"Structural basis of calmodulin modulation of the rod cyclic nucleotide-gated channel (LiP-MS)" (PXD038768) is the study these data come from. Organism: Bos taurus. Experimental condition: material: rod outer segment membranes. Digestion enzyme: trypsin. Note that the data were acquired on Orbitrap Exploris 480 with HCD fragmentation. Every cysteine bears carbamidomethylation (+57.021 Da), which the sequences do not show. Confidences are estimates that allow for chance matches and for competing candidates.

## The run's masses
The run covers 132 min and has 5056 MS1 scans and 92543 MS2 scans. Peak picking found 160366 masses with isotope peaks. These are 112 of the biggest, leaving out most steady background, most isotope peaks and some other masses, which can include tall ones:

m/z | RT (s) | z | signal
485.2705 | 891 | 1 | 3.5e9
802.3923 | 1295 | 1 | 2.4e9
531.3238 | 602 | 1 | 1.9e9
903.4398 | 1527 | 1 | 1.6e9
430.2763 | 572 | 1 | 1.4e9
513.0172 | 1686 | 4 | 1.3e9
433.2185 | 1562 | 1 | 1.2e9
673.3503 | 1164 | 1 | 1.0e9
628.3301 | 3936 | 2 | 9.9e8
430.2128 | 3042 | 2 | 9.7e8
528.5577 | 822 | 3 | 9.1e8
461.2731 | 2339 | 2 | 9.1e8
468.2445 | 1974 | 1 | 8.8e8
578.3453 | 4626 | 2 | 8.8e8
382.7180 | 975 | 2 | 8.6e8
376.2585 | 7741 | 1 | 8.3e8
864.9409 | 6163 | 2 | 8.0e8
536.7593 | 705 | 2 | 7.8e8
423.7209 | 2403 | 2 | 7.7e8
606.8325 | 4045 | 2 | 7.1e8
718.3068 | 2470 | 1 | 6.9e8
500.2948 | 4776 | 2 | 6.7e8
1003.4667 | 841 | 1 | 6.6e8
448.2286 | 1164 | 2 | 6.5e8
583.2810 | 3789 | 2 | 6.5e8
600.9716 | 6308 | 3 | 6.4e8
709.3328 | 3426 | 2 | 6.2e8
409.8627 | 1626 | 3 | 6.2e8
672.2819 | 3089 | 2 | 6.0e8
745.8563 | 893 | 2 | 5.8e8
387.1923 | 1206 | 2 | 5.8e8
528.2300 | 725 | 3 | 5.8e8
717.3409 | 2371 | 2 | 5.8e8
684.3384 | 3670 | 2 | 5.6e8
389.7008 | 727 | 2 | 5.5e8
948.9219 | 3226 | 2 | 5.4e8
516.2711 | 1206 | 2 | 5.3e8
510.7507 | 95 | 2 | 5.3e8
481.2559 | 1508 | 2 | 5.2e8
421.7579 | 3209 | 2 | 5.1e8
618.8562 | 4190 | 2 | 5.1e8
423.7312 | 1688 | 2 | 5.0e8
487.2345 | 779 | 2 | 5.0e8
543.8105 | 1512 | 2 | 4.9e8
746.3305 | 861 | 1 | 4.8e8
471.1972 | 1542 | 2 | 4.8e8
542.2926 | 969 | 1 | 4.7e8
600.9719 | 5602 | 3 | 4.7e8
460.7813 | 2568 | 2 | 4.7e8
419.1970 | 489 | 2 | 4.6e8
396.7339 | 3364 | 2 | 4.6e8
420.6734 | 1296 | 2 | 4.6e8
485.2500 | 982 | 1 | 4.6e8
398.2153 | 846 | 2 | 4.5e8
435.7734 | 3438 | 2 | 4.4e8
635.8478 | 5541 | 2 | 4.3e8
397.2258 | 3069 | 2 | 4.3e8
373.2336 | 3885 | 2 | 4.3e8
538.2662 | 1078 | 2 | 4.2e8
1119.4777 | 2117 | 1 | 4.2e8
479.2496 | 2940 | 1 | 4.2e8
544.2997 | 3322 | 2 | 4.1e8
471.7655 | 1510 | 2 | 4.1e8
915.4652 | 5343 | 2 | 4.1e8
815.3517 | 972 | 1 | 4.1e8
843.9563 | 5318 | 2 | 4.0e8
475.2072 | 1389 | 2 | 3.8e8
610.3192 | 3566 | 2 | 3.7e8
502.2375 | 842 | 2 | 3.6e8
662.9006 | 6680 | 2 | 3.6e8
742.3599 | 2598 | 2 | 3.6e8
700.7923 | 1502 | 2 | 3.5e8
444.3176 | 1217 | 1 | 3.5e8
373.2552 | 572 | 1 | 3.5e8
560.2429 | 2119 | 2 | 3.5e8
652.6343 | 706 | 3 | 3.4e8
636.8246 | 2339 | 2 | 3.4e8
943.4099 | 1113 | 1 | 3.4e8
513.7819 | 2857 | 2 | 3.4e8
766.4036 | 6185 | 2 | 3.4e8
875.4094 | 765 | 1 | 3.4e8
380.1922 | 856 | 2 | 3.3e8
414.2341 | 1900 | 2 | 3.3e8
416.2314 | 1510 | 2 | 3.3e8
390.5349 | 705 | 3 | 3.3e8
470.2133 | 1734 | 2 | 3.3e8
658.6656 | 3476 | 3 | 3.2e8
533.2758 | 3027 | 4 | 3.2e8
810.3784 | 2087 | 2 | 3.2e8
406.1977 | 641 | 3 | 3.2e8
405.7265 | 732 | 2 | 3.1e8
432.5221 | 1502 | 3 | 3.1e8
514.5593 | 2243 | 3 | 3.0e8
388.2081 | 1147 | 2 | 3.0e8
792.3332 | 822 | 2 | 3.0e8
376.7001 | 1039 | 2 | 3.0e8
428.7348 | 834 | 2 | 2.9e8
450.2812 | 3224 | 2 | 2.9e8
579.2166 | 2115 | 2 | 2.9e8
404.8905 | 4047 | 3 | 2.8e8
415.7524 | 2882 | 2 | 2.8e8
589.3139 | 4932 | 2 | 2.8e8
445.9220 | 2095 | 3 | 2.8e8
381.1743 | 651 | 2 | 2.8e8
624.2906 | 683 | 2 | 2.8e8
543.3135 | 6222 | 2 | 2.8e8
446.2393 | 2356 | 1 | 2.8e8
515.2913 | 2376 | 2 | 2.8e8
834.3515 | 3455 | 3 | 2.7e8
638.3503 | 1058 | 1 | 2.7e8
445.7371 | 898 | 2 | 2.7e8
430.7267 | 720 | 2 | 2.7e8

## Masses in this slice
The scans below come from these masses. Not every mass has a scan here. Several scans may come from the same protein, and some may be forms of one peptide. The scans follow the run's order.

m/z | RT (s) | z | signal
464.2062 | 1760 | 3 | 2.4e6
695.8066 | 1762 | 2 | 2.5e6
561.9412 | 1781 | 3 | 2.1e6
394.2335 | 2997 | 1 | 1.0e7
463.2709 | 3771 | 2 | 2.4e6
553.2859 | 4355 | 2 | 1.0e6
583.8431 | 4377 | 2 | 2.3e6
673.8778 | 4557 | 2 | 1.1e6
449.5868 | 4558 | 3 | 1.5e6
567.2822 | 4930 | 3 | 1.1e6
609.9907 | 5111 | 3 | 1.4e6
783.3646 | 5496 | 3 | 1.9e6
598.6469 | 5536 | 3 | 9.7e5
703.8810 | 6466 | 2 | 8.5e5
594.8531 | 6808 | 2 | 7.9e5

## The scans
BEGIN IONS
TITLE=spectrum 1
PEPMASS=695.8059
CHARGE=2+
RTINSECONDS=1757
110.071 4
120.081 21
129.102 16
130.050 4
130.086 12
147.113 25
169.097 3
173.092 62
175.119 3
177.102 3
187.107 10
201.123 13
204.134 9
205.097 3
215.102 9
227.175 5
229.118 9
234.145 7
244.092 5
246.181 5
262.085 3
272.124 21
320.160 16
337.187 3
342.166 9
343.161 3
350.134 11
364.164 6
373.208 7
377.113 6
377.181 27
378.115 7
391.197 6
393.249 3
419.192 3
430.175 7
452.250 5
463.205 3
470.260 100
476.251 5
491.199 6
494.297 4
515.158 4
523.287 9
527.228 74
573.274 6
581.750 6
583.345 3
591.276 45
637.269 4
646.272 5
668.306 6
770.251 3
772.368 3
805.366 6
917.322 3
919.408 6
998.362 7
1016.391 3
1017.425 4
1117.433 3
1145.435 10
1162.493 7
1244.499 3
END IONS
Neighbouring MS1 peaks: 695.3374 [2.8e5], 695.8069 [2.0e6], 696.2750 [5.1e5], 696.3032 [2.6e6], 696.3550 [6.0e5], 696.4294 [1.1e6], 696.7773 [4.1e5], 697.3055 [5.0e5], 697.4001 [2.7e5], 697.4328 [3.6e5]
Top candidate: VENENHCDFVK (confidence 99%)
Protein: Septin-11 (SEPTIN11, A2VE99) (or a close relative)
Assigned peaks: 110.07 is imm(H) | 120.08 is imm(F) | 129.10 is y1-H2O | 130.09 is y1-NH3 | 147.11 is y1 | 201.12 is a2 | 229.12 is b2 | 246.18 is y2 | 343.16 is b3 | 393.25 is y3 | 581.75 is y9++ | 637.27 is y10-H2O++ | 646.27 is y10++ | 668.31 is y5 | 805.37 is y6 | 919.41 is y7 | 998.36 is b8 | 1117.43 is a9 | 1145.44 is b9 | 1162.49 is y9 | 1244.50 is b10

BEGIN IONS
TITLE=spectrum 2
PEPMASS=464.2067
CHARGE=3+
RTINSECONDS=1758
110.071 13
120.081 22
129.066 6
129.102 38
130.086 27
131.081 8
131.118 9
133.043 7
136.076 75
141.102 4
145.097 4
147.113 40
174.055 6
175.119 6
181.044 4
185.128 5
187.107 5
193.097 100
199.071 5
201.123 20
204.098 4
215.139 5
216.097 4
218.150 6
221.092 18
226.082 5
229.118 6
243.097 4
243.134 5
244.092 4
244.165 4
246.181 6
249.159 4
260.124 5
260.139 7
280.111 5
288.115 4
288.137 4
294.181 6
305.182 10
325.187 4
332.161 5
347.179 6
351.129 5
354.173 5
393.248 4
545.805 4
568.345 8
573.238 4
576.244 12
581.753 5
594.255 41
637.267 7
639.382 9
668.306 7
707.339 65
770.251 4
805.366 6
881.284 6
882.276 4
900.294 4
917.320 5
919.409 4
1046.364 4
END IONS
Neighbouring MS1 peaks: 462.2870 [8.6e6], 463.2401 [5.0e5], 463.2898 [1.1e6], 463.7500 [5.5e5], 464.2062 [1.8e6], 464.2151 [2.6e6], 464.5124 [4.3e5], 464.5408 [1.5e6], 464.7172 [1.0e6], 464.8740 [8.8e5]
The same neutral mass as scan 1, in a different charge state and at about the same time. The peaks in common include that scan's b2, y1, y2, y3, y5, y6, y7 and y9++.
Top candidate: VENENHCDFVK (confidence 99%)
Protein: Septin-11 (SEPTIN11, A2VE99) (or a close relative)
Assigned peaks: 110.07 is imm(H) | 120.08 is imm(F) | 129.10 is y1-H2O | 130.09 is y1-NH3 | 133.04 is imm(C(cam)) | 147.11 is y1 | 201.12 is a2 | 229.12 is b2 | 246.18 is y2 | 393.25 is y3 | 573.24 is y9-NH3++ | 581.75 is y9++ | 637.27 is y10-H2O++ | 668.31 is y5 | 805.37 is y6 | 919.41 is y7

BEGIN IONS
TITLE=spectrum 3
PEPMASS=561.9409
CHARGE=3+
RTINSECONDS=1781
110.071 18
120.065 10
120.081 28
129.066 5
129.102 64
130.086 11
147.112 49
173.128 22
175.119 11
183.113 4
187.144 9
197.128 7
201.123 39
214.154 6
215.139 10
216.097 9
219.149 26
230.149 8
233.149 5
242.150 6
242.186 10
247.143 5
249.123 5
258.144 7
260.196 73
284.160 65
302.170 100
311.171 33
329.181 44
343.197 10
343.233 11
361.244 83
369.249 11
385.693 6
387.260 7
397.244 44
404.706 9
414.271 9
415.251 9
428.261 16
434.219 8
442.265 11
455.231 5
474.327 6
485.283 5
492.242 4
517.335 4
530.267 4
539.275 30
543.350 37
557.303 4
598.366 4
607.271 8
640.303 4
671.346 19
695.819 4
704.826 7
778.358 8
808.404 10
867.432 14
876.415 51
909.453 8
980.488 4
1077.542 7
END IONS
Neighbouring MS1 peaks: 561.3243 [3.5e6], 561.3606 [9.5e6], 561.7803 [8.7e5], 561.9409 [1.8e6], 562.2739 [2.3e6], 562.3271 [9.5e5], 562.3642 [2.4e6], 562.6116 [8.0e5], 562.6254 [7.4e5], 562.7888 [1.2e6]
Top candidate: KFESDPATHNEPGVR (confidence 99%)
Protein: Septin-11 (SEPTIN11, A2VE99)
Assigned peaks: 110.07 is imm(H) | 120.08 is imm(F) | 175.12 is y1 | 404.71 is y7++ | 428.26 is y4 | 455.23 is y8++ | 492.24 is b4 | 530.27 is y10-H2O++ | 539.28 is y10++ | 557.30 is y5 | 607.27 is b5 | 640.30 is y12++ | 671.35 is y6 | 695.82 is y13-H2O++ | 704.83 is y13++ | 778.36 is y14++ | 808.40 is y7 | 876.42 is b8 | 909.45 is y8 | 980.49 is y9 | 1077.54 is y10

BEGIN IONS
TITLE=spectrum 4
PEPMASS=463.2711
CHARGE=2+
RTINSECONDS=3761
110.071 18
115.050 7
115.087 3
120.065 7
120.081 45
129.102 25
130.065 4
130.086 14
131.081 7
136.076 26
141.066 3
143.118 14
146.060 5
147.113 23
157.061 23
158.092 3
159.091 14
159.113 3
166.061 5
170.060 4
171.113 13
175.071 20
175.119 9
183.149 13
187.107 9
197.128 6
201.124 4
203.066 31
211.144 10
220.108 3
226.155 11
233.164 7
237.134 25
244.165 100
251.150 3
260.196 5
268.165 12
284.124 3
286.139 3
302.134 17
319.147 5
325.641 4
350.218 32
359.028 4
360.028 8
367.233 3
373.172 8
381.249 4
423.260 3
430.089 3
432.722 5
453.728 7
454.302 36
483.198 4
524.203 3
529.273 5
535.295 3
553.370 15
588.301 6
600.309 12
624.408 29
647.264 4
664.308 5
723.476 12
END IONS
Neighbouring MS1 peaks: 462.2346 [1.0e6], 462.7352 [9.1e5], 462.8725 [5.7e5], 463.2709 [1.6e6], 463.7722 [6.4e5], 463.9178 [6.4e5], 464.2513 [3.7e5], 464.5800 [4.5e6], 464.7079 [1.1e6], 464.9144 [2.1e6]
Top candidate: SDVAVPIPK (confidence 99%)
Protein: Zeta-crystallin (CRYZ, O97764)
Assigned peaks: 129.10 is y1-H2O | 130.09 is y1-NH3 | 147.11 is y1 | 175.07 is a2 | 203.07 is b2 | 226.16 is y2-H2O | 244.17 is y2 | 268.17 is int. AVP | 284.12 is b3-H2O | 286.14 is int. DVA | 302.13 is b3 | 367.23 is int. VAVP | 373.17 is b4 | 381.25 is int. AVPI | 454.30 is y4 | 553.37 is y5 | 624.41 is y6 | 723.48 is y7

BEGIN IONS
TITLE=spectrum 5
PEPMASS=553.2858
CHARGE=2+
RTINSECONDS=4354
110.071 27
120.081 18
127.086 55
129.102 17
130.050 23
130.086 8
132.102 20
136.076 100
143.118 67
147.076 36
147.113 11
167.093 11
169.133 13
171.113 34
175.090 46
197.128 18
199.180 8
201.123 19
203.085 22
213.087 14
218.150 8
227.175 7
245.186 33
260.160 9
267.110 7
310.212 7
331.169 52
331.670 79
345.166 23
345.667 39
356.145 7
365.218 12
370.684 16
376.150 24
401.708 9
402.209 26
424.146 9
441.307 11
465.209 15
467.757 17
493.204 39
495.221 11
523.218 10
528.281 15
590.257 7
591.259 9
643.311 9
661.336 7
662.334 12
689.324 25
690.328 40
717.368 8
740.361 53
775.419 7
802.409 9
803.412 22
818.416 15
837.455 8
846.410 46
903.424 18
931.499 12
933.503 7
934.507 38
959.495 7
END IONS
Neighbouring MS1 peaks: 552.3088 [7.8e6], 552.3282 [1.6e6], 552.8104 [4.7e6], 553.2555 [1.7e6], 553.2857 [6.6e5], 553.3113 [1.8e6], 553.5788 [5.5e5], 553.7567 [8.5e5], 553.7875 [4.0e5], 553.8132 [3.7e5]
Top candidate: RNEFLGELQ (confidence 35%)
Protein: Septin-11 (SEPTIN11, A2VE99) (or a close relative), if the peptide is right
Assigned peaks: 120.08 is imm(F) | 130.05 is y1-NH3 | 147.08 is y1 | 260.16 is y2 | 717.37 is b6 | 818.42 is a7 | 846.41 is b7 | 931.50 is a8 | 959.50 is b8

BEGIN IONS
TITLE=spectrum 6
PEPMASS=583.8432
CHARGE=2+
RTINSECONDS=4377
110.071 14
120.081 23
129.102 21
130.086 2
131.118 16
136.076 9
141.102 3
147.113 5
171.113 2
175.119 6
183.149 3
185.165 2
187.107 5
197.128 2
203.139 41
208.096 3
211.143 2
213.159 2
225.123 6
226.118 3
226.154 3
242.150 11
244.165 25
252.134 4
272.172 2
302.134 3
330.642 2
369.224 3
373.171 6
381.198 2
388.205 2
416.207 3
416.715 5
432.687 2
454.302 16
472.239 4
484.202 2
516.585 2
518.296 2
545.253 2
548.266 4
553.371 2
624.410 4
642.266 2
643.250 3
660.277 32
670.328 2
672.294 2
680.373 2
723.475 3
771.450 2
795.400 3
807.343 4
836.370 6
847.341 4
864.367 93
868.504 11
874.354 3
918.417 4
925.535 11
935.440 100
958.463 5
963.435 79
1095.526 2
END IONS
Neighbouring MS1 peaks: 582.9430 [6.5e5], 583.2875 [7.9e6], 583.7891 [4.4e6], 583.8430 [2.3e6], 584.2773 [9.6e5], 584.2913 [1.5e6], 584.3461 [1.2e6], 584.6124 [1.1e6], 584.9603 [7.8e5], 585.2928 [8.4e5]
Relative to scan 4, the neutral mass is about 241.14 Da heavier. The peaks in common include scan 4's y1, y2, y4, y5, y6 and y7.
Top candidate: LQSDVAVPIPK (confidence 90%)
Protein: Zeta-crystallin (CRYZ, O97764)
Assigned peaks: 129.10 is y1-H2O | 130.09 is y1-NH3 | 147.11 is y1 | 225.12 is b2-NH3 | 226.15 is y2-H2O | 242.15 is b2 | 244.17 is y2 | 454.30 is y4 | 518.30 is y10-H2O++ | 553.37 is y5 | 624.41 is y6 | 723.48 is y7 | 925.54 is y9

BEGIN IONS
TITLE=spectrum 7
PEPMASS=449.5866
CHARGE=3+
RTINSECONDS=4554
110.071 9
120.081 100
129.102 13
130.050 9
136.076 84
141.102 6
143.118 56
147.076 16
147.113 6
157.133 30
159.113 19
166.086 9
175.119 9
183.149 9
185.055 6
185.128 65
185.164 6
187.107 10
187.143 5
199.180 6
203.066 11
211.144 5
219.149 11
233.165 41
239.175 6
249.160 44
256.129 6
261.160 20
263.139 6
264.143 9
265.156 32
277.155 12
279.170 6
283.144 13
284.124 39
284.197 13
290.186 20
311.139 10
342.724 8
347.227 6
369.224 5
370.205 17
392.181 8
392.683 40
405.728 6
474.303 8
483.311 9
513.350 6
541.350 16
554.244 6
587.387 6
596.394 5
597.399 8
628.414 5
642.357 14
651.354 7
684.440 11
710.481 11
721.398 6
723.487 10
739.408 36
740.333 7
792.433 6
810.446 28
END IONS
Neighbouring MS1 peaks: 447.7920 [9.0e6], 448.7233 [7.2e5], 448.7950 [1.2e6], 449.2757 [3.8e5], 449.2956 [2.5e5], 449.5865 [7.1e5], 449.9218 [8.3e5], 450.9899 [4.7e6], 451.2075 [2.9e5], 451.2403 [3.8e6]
Top candidate: LYFIAPTGHSLK (confidence 99%)
Protein: Septin-11 (SEPTIN11, A2VE99) (or a close relative)
Assigned peaks: 110.07 is imm(H) | 120.08 is imm(F) | 129.10 is y1-H2O | 136.08 is imm(Y) | 147.11 is y1 | 249.16 is a2 | 256.13 is int. PTG | 277.16 is b2 | 347.23 is y3 | 370.21 is y7++ | 405.73 is y8++ | 642.36 is y6 | 721.40 is y7-H2O | 739.41 is y7 | 792.43 is y8-H2O | 810.45 is y8

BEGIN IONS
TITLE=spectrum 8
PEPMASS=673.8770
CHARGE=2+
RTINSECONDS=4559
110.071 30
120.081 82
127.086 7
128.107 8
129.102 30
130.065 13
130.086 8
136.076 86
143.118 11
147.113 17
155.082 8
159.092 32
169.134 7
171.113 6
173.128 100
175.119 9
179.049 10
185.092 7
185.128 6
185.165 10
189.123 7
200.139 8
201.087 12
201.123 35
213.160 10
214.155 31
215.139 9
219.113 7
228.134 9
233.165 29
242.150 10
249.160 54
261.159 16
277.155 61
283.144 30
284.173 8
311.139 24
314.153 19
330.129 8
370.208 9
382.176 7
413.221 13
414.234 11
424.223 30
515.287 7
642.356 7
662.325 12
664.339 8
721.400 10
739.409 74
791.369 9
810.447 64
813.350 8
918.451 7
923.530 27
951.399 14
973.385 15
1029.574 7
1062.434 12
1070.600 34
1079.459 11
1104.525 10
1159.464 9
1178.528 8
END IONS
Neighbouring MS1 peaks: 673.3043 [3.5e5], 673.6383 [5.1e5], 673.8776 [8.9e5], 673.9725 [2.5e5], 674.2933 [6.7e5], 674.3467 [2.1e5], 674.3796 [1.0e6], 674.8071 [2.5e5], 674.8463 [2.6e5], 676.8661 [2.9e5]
Same neutral mass as scan 7, at another charge and at about the same time. Recurring here: that scan's b2, y1, y6, y7, y7++ and y8.
Top candidate: LYFIAPTGHSLK (confidence 99%)
Protein: Septin-11 (SEPTIN11, A2VE99) (or a close relative)
Assigned peaks: 110.07 is imm(H) | 120.08 is imm(F) | 129.10 is y1-H2O | 130.09 is y1-NH3 | 136.08 is imm(Y) | 147.11 is y1 | 173.13 is int. SL-CO | 185.13 is int. IA | 201.12 is int. SL | 233.17 is int. FI-CO | 249.16 is a2 | 261.16 is int. FI | 277.16 is b2 | 283.14 is int. YF-CO | 311.14 is int. YF | 370.21 is y7++ | 424.22 is b3 | 642.36 is y6 | 721.40 is y7-H2O | 739.41 is y7 | 810.45 is y8 | 923.53 is y9 | 1070.60 is y10

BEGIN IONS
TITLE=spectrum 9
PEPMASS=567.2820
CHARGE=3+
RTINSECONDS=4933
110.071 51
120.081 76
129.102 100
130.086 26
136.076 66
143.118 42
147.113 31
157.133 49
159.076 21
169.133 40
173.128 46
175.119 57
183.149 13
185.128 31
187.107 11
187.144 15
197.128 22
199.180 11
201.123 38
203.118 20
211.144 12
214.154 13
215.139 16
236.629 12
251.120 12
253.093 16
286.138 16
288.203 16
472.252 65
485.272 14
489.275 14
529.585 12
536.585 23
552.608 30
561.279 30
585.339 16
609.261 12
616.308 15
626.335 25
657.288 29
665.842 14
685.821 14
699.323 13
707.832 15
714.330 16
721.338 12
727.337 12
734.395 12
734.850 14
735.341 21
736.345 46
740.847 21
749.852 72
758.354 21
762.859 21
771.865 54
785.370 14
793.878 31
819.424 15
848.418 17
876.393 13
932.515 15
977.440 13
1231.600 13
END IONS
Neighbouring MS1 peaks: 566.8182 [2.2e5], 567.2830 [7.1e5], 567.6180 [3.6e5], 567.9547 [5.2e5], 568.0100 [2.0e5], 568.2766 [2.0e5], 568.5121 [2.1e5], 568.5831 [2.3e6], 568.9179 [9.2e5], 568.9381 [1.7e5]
Top candidate: IATSGYLPTQQDVLR with a calcium ion in place of two protons (+37.947 Da); the site is not settled (confidence 30%)
Protein: Guanine nucleotide-binding protein subunit alpha-11 (GNA11, P38409), if the peptide is right
Assigned peaks: 136.08 is imm(Y) | 157.13 is a2 | 175.12 is y1 | 185.13 is b2 | 288.20 is y2 | 529.59 is y14+++ | 561.28 is parent-H2O+++ | 699.32 is y12-NH3++ | 707.83 is y12++ | 749.85 is y13-NH3++ | 758.35 is y13++ | 785.37 is y14-NH3++ | 793.88 is y14++ | 977.44 is y8-NH3

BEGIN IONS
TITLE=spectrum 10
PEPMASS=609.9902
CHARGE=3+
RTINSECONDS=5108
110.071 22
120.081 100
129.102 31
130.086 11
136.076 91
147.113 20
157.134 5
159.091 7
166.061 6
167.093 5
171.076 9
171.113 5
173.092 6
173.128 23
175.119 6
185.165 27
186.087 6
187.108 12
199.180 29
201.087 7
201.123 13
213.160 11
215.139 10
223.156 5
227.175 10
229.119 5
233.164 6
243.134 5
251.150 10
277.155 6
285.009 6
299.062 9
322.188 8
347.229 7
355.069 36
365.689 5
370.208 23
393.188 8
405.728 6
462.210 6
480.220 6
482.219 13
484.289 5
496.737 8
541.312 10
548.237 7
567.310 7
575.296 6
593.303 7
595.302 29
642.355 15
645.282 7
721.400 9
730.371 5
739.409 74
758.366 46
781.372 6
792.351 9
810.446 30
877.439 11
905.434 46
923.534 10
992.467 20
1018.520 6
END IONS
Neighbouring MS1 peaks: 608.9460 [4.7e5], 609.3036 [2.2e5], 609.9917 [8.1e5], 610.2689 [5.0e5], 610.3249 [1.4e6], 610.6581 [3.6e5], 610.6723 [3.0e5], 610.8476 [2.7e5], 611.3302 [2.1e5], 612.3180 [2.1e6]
Compared with scan 8, this peptide measures about 481.21 Da heavier. Shared peaks include that scan's y1, y6, y7, y7++, y8 and y9. Moved by the same mass: scan 8's b2 to 758.37 (b6 here), b3 to 905.43 (b7 here).
Top candidate: IHACLYFIAPTGHSLK (confidence 99%)
Protein: Septin-11 (SEPTIN11, A2VE99) (or a close relative)
Assigned peaks: 110.07 is imm(H) | 120.08 is imm(F) | 129.10 is y1-H2O | 130.09 is y1-NH3 | 136.08 is imm(Y) | 147.11 is y1 | 173.13 is int. SL-CO | 201.12 is int. SL | 223.16 is a2 | 251.15 is b2 | 277.16 is int. LY | 322.19 is b3 | 347.23 is y3 | 370.21 is y7++ | 393.19 is int. PTGH | 405.73 is y8++ | 480.22 is int. PTGHS | 482.22 is b4 | 484.29 is y4 | 541.31 is y5 | 567.31 is a5 | 593.30 is int. PTGHSL | 595.30 is b5 | 642.36 is y6 | 721.40 is y7-H2O | 730.37 is a6 | 739.41 is y7 | 758.37 is b6 | 810.45 is y8 | 877.44 is a7 | 905.43 is b7 | 923.53 is y9 | 1018.52 is b8

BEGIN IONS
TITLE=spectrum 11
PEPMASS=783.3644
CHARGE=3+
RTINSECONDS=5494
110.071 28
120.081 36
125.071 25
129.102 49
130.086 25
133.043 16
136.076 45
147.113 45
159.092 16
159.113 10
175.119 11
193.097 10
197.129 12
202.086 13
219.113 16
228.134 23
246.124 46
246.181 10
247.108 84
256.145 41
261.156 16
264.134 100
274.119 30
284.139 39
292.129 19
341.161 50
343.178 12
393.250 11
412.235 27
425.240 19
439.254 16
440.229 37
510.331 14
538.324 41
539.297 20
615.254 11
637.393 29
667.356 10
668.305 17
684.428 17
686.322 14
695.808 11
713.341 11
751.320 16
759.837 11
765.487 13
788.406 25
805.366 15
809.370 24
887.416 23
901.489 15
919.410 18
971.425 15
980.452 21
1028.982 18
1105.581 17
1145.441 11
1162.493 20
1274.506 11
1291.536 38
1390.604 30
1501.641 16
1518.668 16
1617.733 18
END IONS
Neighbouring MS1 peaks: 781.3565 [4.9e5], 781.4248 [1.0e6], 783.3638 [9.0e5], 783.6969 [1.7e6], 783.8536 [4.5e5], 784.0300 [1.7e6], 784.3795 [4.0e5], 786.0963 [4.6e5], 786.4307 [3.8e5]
Compared with scan 2, this peptide measures about 957.47 Da heavier. Shared peaks include scan 2's y1, y2, y3, y5, y6 and y7.
Top candidate: QYPWGVVQVENENHCDFVK (confidence 99%)
Protein: Septin-11 (SEPTIN11, A2VE99) (or a close relative)
Assigned peaks: 110.07 is imm(H) | 120.08 is imm(F) | 129.10 is y1-H2O | 130.09 is y1-NH3 | 133.04 is imm(C(cam)) | 136.08 is imm(Y) | 147.11 is y1 | 159.09 is imm(W) | 197.13 is y3++ | 228.13 is int. VQ | 246.18 is y2 | 256.15 is int. PW-CO | 264.13 is a2 | 274.12 is b2-H2O | 284.14 is int. PW | 292.13 is b2 | 341.16 is int. PWG | 343.18 is int. WGV | 393.25 is y3 | 440.23 is int. PWGV | 539.30 is int. PWGVV | 615.25 is b5-NH3 | 667.36 is int. PWGVVQ | 668.31 is y5 | 686.32 is y17+++ | 695.81 is y11++ | 713.34 is b6-H2O | 751.32 is y12-NH3++ | 759.84 is y12++ | 805.37 is y6 | 809.37 is y13++ | 887.42 is y15++ | 919.41 is y7 | 980.45 is y16++ | 1028.98 is y17++ | 1162.49 is y9 | 1274.51 is y10-NH3 | 1291.54 is y10 | 1390.60 is y11 | 1501.64 is y12-NH3 | 1518.67 is y12 | 1617.73 is y13

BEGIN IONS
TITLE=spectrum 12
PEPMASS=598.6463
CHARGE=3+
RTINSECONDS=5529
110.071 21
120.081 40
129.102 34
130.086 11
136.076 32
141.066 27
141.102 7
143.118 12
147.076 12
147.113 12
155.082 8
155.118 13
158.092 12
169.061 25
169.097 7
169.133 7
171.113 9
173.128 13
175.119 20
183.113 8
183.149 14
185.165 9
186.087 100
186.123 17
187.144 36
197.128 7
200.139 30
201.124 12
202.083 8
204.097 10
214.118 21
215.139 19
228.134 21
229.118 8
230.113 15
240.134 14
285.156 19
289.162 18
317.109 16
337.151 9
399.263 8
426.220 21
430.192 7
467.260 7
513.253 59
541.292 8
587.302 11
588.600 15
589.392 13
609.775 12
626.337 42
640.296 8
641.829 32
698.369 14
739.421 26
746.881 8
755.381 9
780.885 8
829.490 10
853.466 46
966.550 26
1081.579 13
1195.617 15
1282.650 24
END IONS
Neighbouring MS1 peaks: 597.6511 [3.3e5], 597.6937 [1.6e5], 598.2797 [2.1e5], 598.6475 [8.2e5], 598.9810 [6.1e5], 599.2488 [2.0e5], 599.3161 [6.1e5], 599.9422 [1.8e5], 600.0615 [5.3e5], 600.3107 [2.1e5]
Top candidate: ANVNLSNDLNLLSHGGR (confidence 99%)
Protein: Zeta-crystallin (CRYZ, O97764)
Assigned peaks: 110.07 is imm(H) | 158.09 is a2 | 169.06 is b2-NH3 | 173.13 is int. LS-CO | 175.12 is y1 | 183.11 is int. LS-H2O | 186.09 is b2 | 186.12 is int. NV-CO | 200.14 is int. NL-CO | 201.12 is int. LS | 202.08 is int. SN | 214.12 is int. NV | 228.13 is int. NL | 229.12 is int. DL | 285.16 is b3 | 289.16 is y3 | 317.11 is int. SND | 426.22 is y4 | 430.19 is int. LSND | 513.25 is y5 | 541.29 is y10++ | 626.34 is y6 | 641.83 is y12++ | 698.37 is y13++ | 739.42 is y7 | 746.88 is y14-NH3++ | 853.47 is y8 | 966.55 is y9 | 1081.58 is y10 | 1195.62 is y11 | 1282.65 is y12

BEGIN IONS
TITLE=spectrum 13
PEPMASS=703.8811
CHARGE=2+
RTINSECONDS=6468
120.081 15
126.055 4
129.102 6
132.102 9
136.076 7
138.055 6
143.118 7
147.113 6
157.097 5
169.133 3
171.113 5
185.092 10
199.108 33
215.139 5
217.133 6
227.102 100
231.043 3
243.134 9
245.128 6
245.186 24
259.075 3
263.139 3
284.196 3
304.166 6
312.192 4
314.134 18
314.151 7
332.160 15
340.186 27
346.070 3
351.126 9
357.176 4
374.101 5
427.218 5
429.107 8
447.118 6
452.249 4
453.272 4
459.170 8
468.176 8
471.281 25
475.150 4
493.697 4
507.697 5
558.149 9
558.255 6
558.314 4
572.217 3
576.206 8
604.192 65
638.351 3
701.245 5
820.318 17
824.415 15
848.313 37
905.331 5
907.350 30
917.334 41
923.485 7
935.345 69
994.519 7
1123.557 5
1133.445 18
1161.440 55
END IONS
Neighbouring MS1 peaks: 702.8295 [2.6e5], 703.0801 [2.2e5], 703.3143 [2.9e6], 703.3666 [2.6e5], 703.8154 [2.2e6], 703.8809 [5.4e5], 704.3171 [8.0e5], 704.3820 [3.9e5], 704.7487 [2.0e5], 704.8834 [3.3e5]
Top candidate: GIIEAVGESVSAFK (confidence 90%)
Protein: Zeta-crystallin (CRYZ, O97764)
Assigned peaks: 120.08 is imm(F) | 129.10 is y1-H2O | 143.12 is a2 | 147.11 is y1 | 171.11 is b2 | 284.20 is b3 | 452.25 is y4 | 638.35 is y6 | 824.42 is y8 | 923.49 is y9 | 994.52 is y10 | 1123.56 is y11

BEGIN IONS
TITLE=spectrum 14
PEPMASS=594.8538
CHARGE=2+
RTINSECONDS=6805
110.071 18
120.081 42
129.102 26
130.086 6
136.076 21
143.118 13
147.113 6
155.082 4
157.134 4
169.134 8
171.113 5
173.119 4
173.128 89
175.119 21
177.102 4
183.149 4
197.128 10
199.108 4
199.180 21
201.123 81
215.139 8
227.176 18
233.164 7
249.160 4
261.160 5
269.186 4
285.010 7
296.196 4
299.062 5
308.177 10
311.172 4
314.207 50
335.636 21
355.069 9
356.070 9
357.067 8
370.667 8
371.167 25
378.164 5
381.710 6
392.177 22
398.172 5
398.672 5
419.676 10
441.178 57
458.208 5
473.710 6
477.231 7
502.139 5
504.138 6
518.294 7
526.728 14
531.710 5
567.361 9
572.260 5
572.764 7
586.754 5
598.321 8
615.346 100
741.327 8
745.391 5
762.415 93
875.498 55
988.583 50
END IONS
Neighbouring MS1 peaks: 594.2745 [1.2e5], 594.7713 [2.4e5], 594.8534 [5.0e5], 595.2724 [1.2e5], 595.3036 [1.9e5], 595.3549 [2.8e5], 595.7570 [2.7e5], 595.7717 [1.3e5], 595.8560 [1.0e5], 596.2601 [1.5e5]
Top candidate: SILLFPTIER (confidence 99%)
Protein: Lipid droplet-associated hydrolase (LDAH, A0AAA9SI10)
Assigned peaks: 120.08 is imm(F) | 171.11 is int. PT-CO | 173.13 is a2 | 175.12 is y1 | 197.13 is int. TI-H2O | 199.11 is int. PT | 199.18 is int. IL-CO | 201.12 is b2 | 215.14 is int. TI | 227.18 is int. IL | 233.16 is int. LF-CO | 261.16 is int. LF | 296.20 is b3-H2O | 308.18 is y5++ | 314.21 is b3 | 381.71 is y6++ | 518.29 is y4 | 598.32 is y5-NH3 | 615.35 is y5 | 745.39 is y6-NH3 | 762.42 is y6 | 875.50 is y7 | 988.58 is y8

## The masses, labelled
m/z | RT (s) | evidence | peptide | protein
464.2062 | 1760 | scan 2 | VENENHCDFVK | SEPTIN11 (or a close relative)
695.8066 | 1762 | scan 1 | VENENHCDFVK | SEPTIN11 (or a close relative)
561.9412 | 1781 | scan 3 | KFESDPATHNEPGVR | SEPTIN11
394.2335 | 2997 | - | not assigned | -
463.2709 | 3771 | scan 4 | SDVAVPIPK | CRYZ
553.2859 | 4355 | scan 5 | RNEFLGELQ (only a guess) | SEPTIN11 (or a close relative), if the peptide is right
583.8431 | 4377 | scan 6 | LQSDVAVPIPK | CRYZ
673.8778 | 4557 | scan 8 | LYFIAPTGHSLK | SEPTIN11 (or a close relative)
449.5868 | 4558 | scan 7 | LYFIAPTGHSLK | SEPTIN11 (or a close relative)
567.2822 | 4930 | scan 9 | IATSGYLPTQQDVLR and a calcium ion in place of two protons (+37.947 Da), position not fixed by the fragments (only a guess) | GNA11, if the peptide is right
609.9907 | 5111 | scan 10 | IHACLYFIAPTGHSLK | SEPTIN11 (or a close relative)
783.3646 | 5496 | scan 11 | QYPWGVVQVENENHCDFVK | SEPTIN11 (or a close relative)
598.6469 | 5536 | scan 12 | ANVNLSNDLNLLSHGGR | CRYZ
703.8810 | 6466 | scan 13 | GIIEAVGESVSAFK | CRYZ
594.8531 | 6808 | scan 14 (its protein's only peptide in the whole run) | SILLFPTIER | LDAH (rests on one peptide)

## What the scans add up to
- Scans 1, 2, 3, 7, 8, 10 and 11: 5 peptides of Septin-11 (SEPTIN11, A2VE99). These scans cover residues 65-79, 147-162 and 254-272 of its 425 residues. 4 of the peptides could also come from a close relative. Scan 5 may belong here too.
- Scans 4, 6, 12 and 13: 4 peptides of Zeta-crystallin (CRYZ, O97764). These scans cover residues 24-34, 75-88 and 226-242 of its 330 residues.